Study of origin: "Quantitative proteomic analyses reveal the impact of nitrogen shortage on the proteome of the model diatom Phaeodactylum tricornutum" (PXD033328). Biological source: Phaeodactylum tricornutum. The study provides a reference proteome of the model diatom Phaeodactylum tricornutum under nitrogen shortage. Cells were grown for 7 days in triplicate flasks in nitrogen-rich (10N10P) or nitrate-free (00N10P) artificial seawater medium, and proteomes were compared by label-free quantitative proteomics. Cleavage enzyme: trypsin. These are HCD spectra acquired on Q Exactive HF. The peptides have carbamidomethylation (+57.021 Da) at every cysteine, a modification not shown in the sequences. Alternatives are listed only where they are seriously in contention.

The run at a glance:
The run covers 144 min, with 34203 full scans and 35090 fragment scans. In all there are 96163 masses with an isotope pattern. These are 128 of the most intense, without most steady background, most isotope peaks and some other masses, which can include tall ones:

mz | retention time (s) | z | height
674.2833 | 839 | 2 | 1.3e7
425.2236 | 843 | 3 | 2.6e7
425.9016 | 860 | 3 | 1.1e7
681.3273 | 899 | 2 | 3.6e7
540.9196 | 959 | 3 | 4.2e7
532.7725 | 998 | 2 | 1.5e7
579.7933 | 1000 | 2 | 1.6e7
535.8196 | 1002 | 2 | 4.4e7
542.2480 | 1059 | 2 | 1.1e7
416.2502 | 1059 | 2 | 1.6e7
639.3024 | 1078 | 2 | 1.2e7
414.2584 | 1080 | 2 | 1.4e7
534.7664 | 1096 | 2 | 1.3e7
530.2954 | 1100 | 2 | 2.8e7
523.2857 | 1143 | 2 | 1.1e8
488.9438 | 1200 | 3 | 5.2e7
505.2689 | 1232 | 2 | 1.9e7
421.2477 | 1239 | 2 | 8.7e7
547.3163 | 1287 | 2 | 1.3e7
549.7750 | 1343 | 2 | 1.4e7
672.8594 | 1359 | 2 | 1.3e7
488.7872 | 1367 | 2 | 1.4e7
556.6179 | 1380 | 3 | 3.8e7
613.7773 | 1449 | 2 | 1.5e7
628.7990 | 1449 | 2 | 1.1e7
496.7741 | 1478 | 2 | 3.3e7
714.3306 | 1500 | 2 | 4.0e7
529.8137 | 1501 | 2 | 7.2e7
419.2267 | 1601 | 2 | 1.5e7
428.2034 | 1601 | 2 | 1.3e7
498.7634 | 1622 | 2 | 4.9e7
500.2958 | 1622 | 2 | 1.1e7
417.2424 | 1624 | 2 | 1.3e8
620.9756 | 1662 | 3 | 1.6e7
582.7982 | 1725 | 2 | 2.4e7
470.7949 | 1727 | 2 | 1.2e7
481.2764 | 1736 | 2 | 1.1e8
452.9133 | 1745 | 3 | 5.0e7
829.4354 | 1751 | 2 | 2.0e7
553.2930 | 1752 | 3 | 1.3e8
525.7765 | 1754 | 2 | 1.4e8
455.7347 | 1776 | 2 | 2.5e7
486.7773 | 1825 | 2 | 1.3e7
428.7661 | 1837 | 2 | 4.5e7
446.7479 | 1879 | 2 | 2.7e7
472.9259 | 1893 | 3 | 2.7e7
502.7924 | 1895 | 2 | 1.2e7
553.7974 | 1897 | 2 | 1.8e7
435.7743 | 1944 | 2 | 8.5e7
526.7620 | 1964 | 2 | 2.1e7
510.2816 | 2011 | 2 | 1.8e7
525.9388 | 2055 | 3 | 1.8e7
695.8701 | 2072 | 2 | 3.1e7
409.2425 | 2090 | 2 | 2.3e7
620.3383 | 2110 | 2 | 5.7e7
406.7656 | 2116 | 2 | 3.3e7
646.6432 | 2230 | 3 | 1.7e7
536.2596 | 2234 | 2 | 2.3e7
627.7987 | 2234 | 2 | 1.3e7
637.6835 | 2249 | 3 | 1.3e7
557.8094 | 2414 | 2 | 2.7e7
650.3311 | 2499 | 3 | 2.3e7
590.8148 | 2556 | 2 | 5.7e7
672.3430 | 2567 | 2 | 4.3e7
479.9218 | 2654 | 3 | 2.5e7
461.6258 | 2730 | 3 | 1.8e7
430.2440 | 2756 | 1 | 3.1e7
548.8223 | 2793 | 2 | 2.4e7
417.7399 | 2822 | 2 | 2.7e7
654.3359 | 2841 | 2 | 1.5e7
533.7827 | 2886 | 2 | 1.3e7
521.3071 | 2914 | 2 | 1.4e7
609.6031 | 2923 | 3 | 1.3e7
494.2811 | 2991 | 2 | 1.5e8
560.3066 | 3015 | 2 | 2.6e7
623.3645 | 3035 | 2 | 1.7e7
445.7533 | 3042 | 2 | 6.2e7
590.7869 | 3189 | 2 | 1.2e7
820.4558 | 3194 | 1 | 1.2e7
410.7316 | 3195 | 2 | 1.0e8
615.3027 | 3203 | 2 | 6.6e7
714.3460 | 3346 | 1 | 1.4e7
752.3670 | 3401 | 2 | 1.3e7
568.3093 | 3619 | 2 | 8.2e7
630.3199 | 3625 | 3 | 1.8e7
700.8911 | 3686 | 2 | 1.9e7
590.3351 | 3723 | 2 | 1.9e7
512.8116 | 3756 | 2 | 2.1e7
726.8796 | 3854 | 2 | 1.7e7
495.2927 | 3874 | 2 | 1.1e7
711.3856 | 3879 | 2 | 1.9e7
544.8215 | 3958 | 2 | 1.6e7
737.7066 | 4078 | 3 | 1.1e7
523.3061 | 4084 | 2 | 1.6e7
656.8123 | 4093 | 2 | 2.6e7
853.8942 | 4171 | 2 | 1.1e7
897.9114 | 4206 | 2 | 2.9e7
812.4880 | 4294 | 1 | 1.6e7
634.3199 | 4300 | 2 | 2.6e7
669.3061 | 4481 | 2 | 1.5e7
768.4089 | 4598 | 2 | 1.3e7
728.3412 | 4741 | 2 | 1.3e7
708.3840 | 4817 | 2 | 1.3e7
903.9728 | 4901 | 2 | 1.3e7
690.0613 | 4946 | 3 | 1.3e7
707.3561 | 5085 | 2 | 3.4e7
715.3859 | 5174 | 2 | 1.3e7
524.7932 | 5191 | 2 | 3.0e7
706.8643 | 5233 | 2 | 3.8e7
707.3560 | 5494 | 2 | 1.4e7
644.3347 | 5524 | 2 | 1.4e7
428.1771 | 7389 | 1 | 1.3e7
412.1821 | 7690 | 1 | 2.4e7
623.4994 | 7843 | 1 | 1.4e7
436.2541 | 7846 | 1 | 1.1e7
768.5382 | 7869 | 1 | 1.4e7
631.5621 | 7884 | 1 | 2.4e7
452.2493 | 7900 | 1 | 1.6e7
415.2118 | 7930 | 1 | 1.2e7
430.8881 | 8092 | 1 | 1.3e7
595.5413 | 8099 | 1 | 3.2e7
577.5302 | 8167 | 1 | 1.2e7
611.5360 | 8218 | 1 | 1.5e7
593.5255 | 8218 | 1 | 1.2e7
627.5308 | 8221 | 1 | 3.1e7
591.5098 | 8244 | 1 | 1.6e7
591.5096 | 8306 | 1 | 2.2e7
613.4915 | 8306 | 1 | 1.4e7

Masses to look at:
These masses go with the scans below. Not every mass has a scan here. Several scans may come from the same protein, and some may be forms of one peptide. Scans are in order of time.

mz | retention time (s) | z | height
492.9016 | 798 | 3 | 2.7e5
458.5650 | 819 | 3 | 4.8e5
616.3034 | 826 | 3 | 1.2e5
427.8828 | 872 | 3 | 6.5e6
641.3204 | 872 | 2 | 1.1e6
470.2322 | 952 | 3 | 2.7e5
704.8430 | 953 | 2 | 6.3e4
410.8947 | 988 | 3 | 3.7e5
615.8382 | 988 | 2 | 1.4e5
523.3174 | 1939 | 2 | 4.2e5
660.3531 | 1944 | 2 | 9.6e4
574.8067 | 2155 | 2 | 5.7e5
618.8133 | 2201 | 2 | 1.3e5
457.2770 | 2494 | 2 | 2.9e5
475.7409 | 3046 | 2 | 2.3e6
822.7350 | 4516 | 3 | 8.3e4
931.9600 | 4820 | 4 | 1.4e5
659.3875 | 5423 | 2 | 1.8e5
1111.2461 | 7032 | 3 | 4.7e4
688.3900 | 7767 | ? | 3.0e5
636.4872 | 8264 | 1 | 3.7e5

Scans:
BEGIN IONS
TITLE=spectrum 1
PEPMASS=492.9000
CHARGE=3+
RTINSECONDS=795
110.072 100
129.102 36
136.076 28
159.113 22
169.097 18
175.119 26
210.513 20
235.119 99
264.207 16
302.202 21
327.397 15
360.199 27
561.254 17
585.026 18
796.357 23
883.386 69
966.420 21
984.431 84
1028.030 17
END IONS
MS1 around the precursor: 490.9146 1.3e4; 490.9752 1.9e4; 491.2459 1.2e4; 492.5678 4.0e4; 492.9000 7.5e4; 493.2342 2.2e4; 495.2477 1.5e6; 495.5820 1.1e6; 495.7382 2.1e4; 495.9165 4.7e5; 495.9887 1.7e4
Fragment ions: 110.07 H immonium; 136.08 Y immonium; 159.11 a2; 169.10 b2-H2O; 175.12 y1; 235.12 internal PH; 360.20 y3; 561.25 y10(2+); 796.36 y7; 883.39 y8; 966.42 y9-H2O; 984.43 y9
Assignment: VSAPHTSGSYEQGR picked at isotope +1 [very likely]
Protein: Uncharacterized protein (PTTT1_LOCUS18171, A0A8J9X3W9)

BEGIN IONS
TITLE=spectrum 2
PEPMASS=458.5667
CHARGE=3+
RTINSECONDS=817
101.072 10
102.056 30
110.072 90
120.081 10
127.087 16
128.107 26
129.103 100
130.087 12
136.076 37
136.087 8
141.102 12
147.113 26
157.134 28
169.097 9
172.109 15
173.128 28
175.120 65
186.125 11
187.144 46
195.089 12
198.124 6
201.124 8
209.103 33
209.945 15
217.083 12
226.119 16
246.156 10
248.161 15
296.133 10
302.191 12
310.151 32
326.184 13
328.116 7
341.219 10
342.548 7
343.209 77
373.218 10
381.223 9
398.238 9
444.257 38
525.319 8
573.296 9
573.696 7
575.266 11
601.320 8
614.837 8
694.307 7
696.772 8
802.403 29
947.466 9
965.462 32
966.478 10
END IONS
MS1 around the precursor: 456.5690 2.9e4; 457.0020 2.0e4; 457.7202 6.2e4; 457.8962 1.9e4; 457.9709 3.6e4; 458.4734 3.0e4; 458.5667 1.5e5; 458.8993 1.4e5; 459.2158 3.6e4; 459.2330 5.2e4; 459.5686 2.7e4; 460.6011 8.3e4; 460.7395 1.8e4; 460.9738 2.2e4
Fragment ions: 102.06 E immonium; 110.07 H immonium; 136.08 Y immonium; 141.10 internal PA-CO; 169.10 internal PA; 172.11 y3(2+); 173.13 a2; 175.12 y1; 201.12 b2; 209.10 internal AH; 246.16 y2; 310.15 internal TAH; 326.18 y3-NH3; 343.21 y3; 444.26 y4; 573.30 y5; 802.40 y8; 947.47 y9-H2O; 965.46 y9
Assignment: VTAHYGTAETPAR [near certain]
Protein: Uncharacterized protein (PTTT1_LOCUS18171, A0A8J9X3W9)

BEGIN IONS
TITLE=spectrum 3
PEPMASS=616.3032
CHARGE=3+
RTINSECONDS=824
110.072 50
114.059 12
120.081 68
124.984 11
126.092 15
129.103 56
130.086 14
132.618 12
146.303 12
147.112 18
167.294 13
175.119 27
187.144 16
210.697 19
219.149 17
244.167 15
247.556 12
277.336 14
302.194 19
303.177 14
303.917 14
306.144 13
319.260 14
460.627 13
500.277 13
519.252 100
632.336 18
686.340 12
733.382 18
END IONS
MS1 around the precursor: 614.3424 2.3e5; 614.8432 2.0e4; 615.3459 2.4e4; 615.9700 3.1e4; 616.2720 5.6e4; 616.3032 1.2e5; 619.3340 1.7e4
Fragment ions: 129.10 b2(2+); 175.12 y1; 303.18 y2; 500.28 b4; 519.25 y4; 632.34 y5; 733.38 y6
Assignment: KKQDPASDAGDTISEQR picked at isotope +1 [very likely]
Protein: Uncharacterized protein (PHATRDRAFT_44279, B7FTK2)

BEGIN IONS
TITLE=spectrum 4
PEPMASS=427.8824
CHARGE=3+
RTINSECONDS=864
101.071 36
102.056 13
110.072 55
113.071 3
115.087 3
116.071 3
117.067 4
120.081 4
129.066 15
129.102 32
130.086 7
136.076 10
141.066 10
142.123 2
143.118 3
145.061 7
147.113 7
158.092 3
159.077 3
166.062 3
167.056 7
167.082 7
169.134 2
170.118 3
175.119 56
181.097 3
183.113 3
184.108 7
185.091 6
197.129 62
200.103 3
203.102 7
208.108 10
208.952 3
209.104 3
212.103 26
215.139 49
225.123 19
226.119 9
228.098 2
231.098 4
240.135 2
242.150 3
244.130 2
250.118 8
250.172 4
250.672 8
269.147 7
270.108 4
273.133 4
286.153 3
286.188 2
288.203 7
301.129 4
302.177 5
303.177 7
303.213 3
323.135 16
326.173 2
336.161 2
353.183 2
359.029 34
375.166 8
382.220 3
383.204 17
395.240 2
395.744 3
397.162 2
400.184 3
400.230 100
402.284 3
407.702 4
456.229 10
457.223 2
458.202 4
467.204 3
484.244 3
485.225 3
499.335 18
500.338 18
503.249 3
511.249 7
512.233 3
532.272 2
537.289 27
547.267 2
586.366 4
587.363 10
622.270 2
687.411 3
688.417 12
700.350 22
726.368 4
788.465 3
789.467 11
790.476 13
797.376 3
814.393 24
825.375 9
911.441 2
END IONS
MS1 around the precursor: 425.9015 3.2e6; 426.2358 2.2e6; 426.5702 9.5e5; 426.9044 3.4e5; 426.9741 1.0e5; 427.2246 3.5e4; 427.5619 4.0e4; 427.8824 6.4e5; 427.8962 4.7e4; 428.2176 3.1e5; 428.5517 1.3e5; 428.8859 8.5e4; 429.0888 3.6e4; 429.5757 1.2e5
Fragment ions: 101.07 Q immonium; 102.06 a1; 110.07 H immonium; 136.08 Y immonium; 158.09 y1-NH3; 175.12 y1; 184.11 internal PN-CO; 212.10 internal PN; 215.14 a2; 225.12 b2-H2O; 226.12 internal QP; 242.15 internal LQ; 269.15 y4(2+); 273.13 internal YH-CO; 286.15 y2-NH3; 301.13 internal YH; 303.18 y2; 353.18 b3-H2O; 375.17 internal PNY; 382.22 y3-H2O; 383.20 y3-NH3; 400.23 y3; 407.70 y6(2+); 456.23 y7(2+); 537.29 y4; 700.35 y5; 797.38 y6-NH3; 814.39 y6; 911.44 y7
Assignment: ELQPNYHPQR [near certain]
Protein: Uncharacterized protein (PTTT1_LOCUS6283, A0A8J9X0Y9)

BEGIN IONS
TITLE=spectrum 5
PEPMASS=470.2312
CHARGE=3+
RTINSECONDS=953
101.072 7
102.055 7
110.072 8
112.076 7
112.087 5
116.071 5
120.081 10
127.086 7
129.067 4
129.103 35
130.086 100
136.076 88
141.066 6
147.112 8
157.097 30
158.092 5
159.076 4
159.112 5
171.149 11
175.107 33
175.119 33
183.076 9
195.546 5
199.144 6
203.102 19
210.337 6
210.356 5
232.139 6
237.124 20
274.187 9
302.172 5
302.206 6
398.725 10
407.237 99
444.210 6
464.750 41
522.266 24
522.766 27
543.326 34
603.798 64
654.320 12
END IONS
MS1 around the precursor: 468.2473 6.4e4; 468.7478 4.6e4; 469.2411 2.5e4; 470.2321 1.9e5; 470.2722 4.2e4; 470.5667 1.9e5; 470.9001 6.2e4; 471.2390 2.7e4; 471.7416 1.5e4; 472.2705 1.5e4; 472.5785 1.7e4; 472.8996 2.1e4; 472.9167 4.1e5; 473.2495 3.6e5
Fragment ions: 112.09 R-NH3 immonium; 136.08 Y immonium; 158.09 y1-NH3; 175.11 a2; 175.12 y1; 203.10 b2; 232.14 y2; 398.73 y7-NH3(2+); 407.24 y7(2+); 464.75 y8(2+); 522.27 y9(2+); 522.77 y9(2+)+i; 543.33 y5; 603.80 y10(2+); 654.32 y11(2+)
Assignment: TTYDDNRPTLGR [near certain]
Protein: Thiamine-phosphate pyrophosphorylase (PTTT1_LOCUS39751, A0A8J9TIZ6)

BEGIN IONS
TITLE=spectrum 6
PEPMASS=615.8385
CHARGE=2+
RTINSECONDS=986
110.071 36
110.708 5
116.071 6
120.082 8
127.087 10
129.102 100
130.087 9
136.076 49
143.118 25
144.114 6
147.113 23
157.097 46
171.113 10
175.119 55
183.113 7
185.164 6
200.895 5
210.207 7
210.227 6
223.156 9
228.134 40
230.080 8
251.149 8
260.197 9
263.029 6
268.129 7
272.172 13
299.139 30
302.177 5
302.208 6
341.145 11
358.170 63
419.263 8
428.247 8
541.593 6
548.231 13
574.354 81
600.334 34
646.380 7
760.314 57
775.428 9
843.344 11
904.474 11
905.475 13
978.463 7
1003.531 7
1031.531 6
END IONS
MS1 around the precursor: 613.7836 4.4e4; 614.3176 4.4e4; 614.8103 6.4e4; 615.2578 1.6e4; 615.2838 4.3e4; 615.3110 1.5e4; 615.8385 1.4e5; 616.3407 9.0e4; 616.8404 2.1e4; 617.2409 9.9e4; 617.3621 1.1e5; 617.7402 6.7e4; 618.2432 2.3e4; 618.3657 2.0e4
Fragment ions: 129.10 a2; 130.09 y1-NH3; 147.11 y1; 157.10 b2; 228.13 b3; 419.26 y4; 646.38 y6; 775.43 y7; 904.47 y8; 905.48 y8+i; 1003.53 y9
Assignment: GVAVEELNSGKK [near certain]
Protein: Uncharacterized protein (PTTT1_LOCUS6283, A0A8J9X0Y9)

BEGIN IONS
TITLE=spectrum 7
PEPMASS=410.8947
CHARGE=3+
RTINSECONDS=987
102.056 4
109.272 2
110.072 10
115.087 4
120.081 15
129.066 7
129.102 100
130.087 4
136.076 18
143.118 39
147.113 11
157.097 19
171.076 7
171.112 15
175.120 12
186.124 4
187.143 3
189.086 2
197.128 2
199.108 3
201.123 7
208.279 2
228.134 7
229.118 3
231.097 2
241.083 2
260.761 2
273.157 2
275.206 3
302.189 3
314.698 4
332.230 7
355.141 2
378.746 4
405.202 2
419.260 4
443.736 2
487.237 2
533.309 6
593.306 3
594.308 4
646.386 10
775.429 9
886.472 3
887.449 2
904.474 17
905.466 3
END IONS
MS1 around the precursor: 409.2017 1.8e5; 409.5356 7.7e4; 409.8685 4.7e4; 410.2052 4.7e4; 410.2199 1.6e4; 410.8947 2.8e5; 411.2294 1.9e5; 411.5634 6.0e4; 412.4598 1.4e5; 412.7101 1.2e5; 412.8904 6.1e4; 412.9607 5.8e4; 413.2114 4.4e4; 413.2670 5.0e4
The same neutral mass as scan 6, in a different charge state and at about the same time. Recurring here: that scan's b2, b3, y1, y4, y6, y7 and y8.
Fragment ions: 102.06 E immonium; 129.10 a2; 130.09 y1-NH3; 143.12 internal VA-CO; 147.11 y1; 157.10 b2; 171.11 internal VA; 186.12 internal GK; 201.12 internal VE-CO; 228.13 b3; 229.12 internal VE; 273.16 internal SGK; 275.21 y2; 332.23 y3; 419.26 y4; 443.74 y8-H2O(2+); 533.31 y5; 646.39 y6; 775.43 y7; 886.47 y8-H2O; 887.45 y8-NH3; 904.47 y8
Assignment: GVAVEELNSGKK [near certain]
Protein: Uncharacterized protein (PTTT1_LOCUS6283, A0A8J9X0Y9)

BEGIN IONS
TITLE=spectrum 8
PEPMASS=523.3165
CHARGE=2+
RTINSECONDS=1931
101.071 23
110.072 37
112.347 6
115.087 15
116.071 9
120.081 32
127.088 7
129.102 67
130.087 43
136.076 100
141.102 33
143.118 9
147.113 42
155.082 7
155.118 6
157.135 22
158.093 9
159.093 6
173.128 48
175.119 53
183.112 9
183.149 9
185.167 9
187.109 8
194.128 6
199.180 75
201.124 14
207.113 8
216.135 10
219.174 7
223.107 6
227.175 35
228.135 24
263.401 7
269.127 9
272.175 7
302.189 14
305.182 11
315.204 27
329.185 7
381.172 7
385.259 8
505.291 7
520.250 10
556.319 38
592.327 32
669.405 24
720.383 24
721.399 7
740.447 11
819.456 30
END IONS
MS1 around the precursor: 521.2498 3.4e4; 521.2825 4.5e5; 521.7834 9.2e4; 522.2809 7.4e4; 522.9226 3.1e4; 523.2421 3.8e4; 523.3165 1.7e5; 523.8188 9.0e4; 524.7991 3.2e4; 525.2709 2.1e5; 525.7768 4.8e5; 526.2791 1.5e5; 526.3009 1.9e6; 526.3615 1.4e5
Fragment ions: 101.07 Q immonium; 129.10 y1-H2O; 130.09 y1-NH3; 147.11 y1; 199.18 a2; 227.18 b2; 305.18 y3; 505.29 y5; 592.33 y6; 720.38 y7; 819.46 y8
Assignment: LLVQSSLGTK [near certain]
Protein: T-complex protein 1 subunit gamma (PHATRDRAFT_21789, B7G4D0)

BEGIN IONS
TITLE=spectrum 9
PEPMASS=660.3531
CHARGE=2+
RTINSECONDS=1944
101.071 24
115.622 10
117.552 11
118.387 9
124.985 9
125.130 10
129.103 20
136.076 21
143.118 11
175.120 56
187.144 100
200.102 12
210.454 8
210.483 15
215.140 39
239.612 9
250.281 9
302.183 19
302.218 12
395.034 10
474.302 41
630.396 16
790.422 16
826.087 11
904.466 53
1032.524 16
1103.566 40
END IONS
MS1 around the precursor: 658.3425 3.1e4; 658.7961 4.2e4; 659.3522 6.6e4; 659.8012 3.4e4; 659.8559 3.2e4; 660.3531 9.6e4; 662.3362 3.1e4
Fragment ions: 101.07 Q immonium; 175.12 y1; 187.14 a2; 200.10 internal AQ; 215.14 b2; 474.30 y4; 630.40 y6; 790.42 y7; 904.47 y8; 1032.52 y9; 1103.57 y10
Assignment: TLAQNCGVSVIR picked at isotope +2 [near certain]
Protein: T-complex protein 1 subunit gamma (PHATRDRAFT_21789, B7G4D0)

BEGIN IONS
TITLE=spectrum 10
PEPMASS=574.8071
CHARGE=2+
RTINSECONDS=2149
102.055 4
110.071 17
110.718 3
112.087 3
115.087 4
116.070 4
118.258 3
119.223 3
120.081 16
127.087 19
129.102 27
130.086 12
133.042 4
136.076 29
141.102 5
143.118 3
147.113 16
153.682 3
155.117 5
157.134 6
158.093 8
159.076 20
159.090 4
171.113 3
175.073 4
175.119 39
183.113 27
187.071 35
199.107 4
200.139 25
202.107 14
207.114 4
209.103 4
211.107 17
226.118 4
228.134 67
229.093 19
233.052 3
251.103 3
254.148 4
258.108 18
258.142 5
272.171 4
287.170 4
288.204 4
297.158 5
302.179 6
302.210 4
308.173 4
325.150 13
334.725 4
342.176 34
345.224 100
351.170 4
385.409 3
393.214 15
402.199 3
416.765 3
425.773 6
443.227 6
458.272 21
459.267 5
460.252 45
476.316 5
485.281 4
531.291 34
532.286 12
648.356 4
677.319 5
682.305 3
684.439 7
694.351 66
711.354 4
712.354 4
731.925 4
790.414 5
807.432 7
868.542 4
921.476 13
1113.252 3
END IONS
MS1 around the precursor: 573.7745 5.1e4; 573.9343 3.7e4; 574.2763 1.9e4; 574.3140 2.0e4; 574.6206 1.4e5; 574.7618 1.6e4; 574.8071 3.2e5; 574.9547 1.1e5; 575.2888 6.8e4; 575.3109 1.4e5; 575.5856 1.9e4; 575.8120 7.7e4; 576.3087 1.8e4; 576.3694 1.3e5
Fragment ions: 112.09 R-NH3 immonium; 136.08 Y immonium; 143.12 internal GL-CO; 158.09 y1-NH3; 159.08 internal AN[Deamidated]-CO; 171.11 internal GL; 175.12 y1; 187.07 internal AN[Deamidated]; 200.14 a2; 211.11 b2-NH3; 228.13 b2; 229.09 internal NN; 288.20 y2; 325.15 b3-NH3; 342.18 b3; 345.22 y3; 443.23 y4-NH3; 460.25 y4; 531.29 y5; 677.32 y6-NH3; 694.35 y6; 790.41 y7-NH3; 807.43 y7; 921.48 y8
Assignment: LNNIYAN[Deamidated]GLR [near certain]
Protein: Glutathione reductase (Gsr_1, B7G9Q1)

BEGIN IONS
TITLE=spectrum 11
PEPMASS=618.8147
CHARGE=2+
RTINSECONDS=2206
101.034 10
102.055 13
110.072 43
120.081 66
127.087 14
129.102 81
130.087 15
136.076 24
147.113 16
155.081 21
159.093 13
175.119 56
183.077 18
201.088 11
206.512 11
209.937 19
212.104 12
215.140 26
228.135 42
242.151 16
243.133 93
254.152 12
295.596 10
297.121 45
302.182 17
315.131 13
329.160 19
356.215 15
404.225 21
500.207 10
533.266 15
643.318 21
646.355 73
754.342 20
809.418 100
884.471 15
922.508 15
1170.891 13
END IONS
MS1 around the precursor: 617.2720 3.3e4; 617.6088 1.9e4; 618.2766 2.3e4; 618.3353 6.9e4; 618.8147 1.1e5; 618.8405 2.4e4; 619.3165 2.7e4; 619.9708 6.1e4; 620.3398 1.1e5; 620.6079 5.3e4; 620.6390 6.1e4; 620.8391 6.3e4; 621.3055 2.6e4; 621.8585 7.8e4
Fragment ions: 102.06 a1; 136.08 Y immonium; 175.12 y1; 183.08 b2-H2O; 201.09 b2; 297.12 b3-H2O; 315.13 b3; 404.23 y4; 533.27 y5; 646.36 y6; 809.42 y7; 922.51 y8
Assignment: EANLYLESAAR [near certain]
Protein: Small ribosomal subunit protein uS2c (rps2, A0T0E0)

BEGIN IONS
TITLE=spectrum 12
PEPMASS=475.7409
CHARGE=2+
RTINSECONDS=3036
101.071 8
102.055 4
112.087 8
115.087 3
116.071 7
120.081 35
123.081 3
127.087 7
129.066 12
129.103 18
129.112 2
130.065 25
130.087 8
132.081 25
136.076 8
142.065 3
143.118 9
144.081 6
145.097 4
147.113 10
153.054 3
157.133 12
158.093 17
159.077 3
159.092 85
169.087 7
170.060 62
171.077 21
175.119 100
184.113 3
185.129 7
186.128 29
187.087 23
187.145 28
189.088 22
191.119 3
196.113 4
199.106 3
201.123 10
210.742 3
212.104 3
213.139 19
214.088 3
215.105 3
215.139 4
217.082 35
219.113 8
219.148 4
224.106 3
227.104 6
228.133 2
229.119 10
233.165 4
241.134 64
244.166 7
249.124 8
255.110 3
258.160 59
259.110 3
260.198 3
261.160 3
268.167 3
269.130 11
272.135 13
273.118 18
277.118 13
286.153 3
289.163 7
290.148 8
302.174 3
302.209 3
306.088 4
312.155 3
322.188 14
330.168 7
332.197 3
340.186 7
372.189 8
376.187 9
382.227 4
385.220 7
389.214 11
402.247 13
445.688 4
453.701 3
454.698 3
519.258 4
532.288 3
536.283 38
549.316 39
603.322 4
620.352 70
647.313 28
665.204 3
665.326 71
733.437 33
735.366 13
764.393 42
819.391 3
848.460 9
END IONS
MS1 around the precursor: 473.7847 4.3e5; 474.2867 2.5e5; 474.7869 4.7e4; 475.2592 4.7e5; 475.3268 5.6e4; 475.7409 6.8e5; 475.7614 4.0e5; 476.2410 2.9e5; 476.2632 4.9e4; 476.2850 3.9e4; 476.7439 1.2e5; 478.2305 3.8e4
Fragment ions: 102.06 E immonium; 112.09 R-NH3 immonium; 120.08 F immonium; 129.11 R immonium; 158.09 y1-NH3; 159.09 W immonium; 175.12 y1; 258.16 a2; 272.14 y2-H2O; 273.12 y2-NH3; 286.15 b2; 290.15 y2; 372.19 y3-NH3; 376.19 internal VEF; 389.21 y3; 519.26 y4-NH3; 536.28 y4; 647.31 y5-H2O; 665.33 y5; 764.39 y6
Assignment: WVEFVDR [near certain]
Protein: Uncharacterized protein (PTTT1_LOCUS6283, A0A8J9X0Y9)

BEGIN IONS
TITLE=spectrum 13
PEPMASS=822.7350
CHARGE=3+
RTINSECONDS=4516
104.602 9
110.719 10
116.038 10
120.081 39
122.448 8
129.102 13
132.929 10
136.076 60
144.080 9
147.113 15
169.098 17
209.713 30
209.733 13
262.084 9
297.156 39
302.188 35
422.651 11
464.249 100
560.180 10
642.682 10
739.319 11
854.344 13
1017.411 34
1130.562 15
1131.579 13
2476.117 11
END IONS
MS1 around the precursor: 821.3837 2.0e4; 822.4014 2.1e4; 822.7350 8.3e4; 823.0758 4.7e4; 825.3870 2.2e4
Fragment ions: 120.08 F immonium; 129.10 y1-H2O; 136.08 Y immonium; 147.11 y1; 169.10 internal PA; 297.16 internal PAQ; 464.25 y4; 739.32 b6; 854.34 b7; 1017.41 b8
Assignment: HPQTQM[Oxidation]DYPAQFVGTALVPGYK picked at isotope +2 [toss-up]; else HPQTQM[Oxidation]DYPAQ[Deamidated]FVGTALVPGYK picked at isotope +1 [long shot]
A deamidated peptide is hard to tell from a heavier isotope of the unmodified one.
Protein: Uncharacterized protein (PTTT1_LOCUS8978, A0A8J9TFS5), if the peptide is right

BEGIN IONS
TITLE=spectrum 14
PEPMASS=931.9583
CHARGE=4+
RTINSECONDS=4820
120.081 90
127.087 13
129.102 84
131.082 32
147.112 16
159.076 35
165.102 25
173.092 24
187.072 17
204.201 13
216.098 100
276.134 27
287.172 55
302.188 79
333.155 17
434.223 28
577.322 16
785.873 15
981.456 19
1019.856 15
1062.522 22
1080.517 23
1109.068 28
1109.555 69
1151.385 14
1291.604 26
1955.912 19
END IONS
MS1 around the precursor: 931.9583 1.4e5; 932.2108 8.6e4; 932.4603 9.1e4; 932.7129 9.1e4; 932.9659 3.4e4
Fragment ions: 120.08 F immonium; 129.10 y1-H2O; 131.08 a2; 147.11 y1; 159.08 b2; 173.09 internal TA; 187.07 internal GE; 216.10 b3; 276.13 internal FQ; 333.16 internal FQG; 434.22 y4; 1062.52 y10; 1109.07 y20(2+); 1291.60 y12
Assignment: SAGVTAFQGFGELQDPHTILVHQNDGTQQTITADK [toss-up]
Protein: Glutathione reductase (Gsr_1, B7G9Q1), if the peptide is right

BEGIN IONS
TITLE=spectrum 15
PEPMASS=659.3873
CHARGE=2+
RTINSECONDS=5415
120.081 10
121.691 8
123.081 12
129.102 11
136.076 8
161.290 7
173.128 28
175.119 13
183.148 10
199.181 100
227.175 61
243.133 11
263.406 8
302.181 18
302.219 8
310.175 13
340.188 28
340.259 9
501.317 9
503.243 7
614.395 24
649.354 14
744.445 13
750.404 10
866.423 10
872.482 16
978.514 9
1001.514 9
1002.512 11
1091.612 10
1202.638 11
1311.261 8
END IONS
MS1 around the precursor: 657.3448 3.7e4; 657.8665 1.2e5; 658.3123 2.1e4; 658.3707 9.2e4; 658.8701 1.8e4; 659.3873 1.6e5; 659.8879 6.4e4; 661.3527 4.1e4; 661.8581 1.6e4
Fragment ions: 129.10 y1-H2O; 136.08 Y immonium; 199.18 a2; 227.18 b2; 243.13 internal LE; 310.18 y2; 340.19 internal PLE; 340.26 b3; 649.35 y5; 750.40 y6; 978.51 y8
Assignment: ILLLDTPLEYK [near certain]
Protein: T-complex protein 1 subunit gamma (PHATRDRAFT_21789, B7G4D0)

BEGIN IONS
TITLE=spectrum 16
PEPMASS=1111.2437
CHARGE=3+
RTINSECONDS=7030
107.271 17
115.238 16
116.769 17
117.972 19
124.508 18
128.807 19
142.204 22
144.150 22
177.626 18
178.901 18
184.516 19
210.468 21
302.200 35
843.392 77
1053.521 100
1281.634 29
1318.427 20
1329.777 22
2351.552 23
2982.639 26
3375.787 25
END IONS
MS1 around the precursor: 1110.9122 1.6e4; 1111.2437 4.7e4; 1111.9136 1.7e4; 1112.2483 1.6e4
Fragment ions: 843.39 y8; 1053.52 y10; 1281.63 y12
Assignment: KLGIPVVSILDTNCDPDLVDIPIPGNDDAVR picked at isotope +1 [long shot]; else KLGIPVVSILDTN[Deamidated]CDPDLVDIPIPGNDDAVR [long shot]
A deamidated peptide is hard to tell from a heavier isotope of the unmodified one.
Protein: Small ribosomal subunit protein uS2c (rps2, A0T0E0), if the peptide is right

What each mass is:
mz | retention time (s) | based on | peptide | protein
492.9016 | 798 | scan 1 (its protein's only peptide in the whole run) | VSAPHTSGSYEQGR picked at isotope +1 | Uncharacterized protein (A0A8J9X3W9) (rests on one peptide)
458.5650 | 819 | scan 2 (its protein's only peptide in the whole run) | VTAHYGTAETPAR | Uncharacterized protein (A0A8J9X3W9) (rests on one peptide)
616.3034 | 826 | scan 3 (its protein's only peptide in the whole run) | KKQDPASDAGDTISEQR picked at isotope +1 | Uncharacterized protein (B7FTK2) (rests on one peptide)
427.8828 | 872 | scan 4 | ELQPNYHPQR | Uncharacterized protein (A0A8J9X0Y9)
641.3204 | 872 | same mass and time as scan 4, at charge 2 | ELQPNYHPQR | Uncharacterized protein (A0A8J9X0Y9)
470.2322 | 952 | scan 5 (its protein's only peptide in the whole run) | TTYDDNRPTLGR | Thiamine-phosphate pyrophosphorylase (A0A8J9TIZ6) (rests on one peptide)
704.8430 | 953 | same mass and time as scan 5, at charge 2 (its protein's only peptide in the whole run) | TTYDDNRPTLGR | Thiamine-phosphate pyrophosphorylase (A0A8J9TIZ6) (rests on one peptide)
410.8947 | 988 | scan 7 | GVAVEELNSGKK | Uncharacterized protein (A0A8J9X0Y9)
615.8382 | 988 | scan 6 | GVAVEELNSGKK | Uncharacterized protein (A0A8J9X0Y9)
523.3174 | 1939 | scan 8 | LLVQSSLGTK | T-complex protein 1 subunit gamma (B7G4D0)
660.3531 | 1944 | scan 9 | TLAQNCGVSVIR picked at isotope +2 | T-complex protein 1 subunit gamma (B7G4D0)
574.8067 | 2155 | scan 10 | LNNIYAN[Deamidated]GLR | Glutathione reductase (B7G9Q1)
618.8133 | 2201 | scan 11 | EANLYLESAAR | rps2
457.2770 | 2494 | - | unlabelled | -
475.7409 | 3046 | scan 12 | WVEFVDR | Uncharacterized protein (A0A8J9X0Y9)
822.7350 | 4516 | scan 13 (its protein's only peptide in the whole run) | HPQTQM[Oxidation]DYPAQFVGTALVPGYK picked at isotope +2 (only a guess) | Uncharacterized protein (A0A8J9TFS5), if the peptide is right (rests on one peptide)
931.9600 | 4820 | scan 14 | SAGVTAFQGFGELQDPHTILVHQNDGTQQTITADK (uncertain) | Glutathione reductase (B7G9Q1), if the peptide is right
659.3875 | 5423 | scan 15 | ILLLDTPLEYK | T-complex protein 1 subunit gamma (B7G4D0)
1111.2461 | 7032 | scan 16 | KLGIPVVSILDTNCDPDLVDIPIPGNDDAVR picked at isotope +1 (only a guess) | rps2, if the peptide is right
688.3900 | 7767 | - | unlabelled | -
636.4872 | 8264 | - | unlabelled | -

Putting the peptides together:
- Scans 1 and 2: 2 peptides of Uncharacterized protein (PTTT1_LOCUS18171, A0A8J9X3W9). These scans cover residues 49-61 and 675-688 of its 825 residues.
- Scans 4, 6, 7 and 12: 3 peptides of Uncharacterized protein (PTTT1_LOCUS6283, A0A8J9X0Y9). These scans cover residues 18-29 and 248-264 of its 276 residues.
- Scans 8, 9 and 15: 3 peptides of T-complex protein 1 subunit gamma (PHATRDRAFT_21789, B7G4D0). These scans cover residues 160-169, 251-261 and 463-474 of its 559 residues.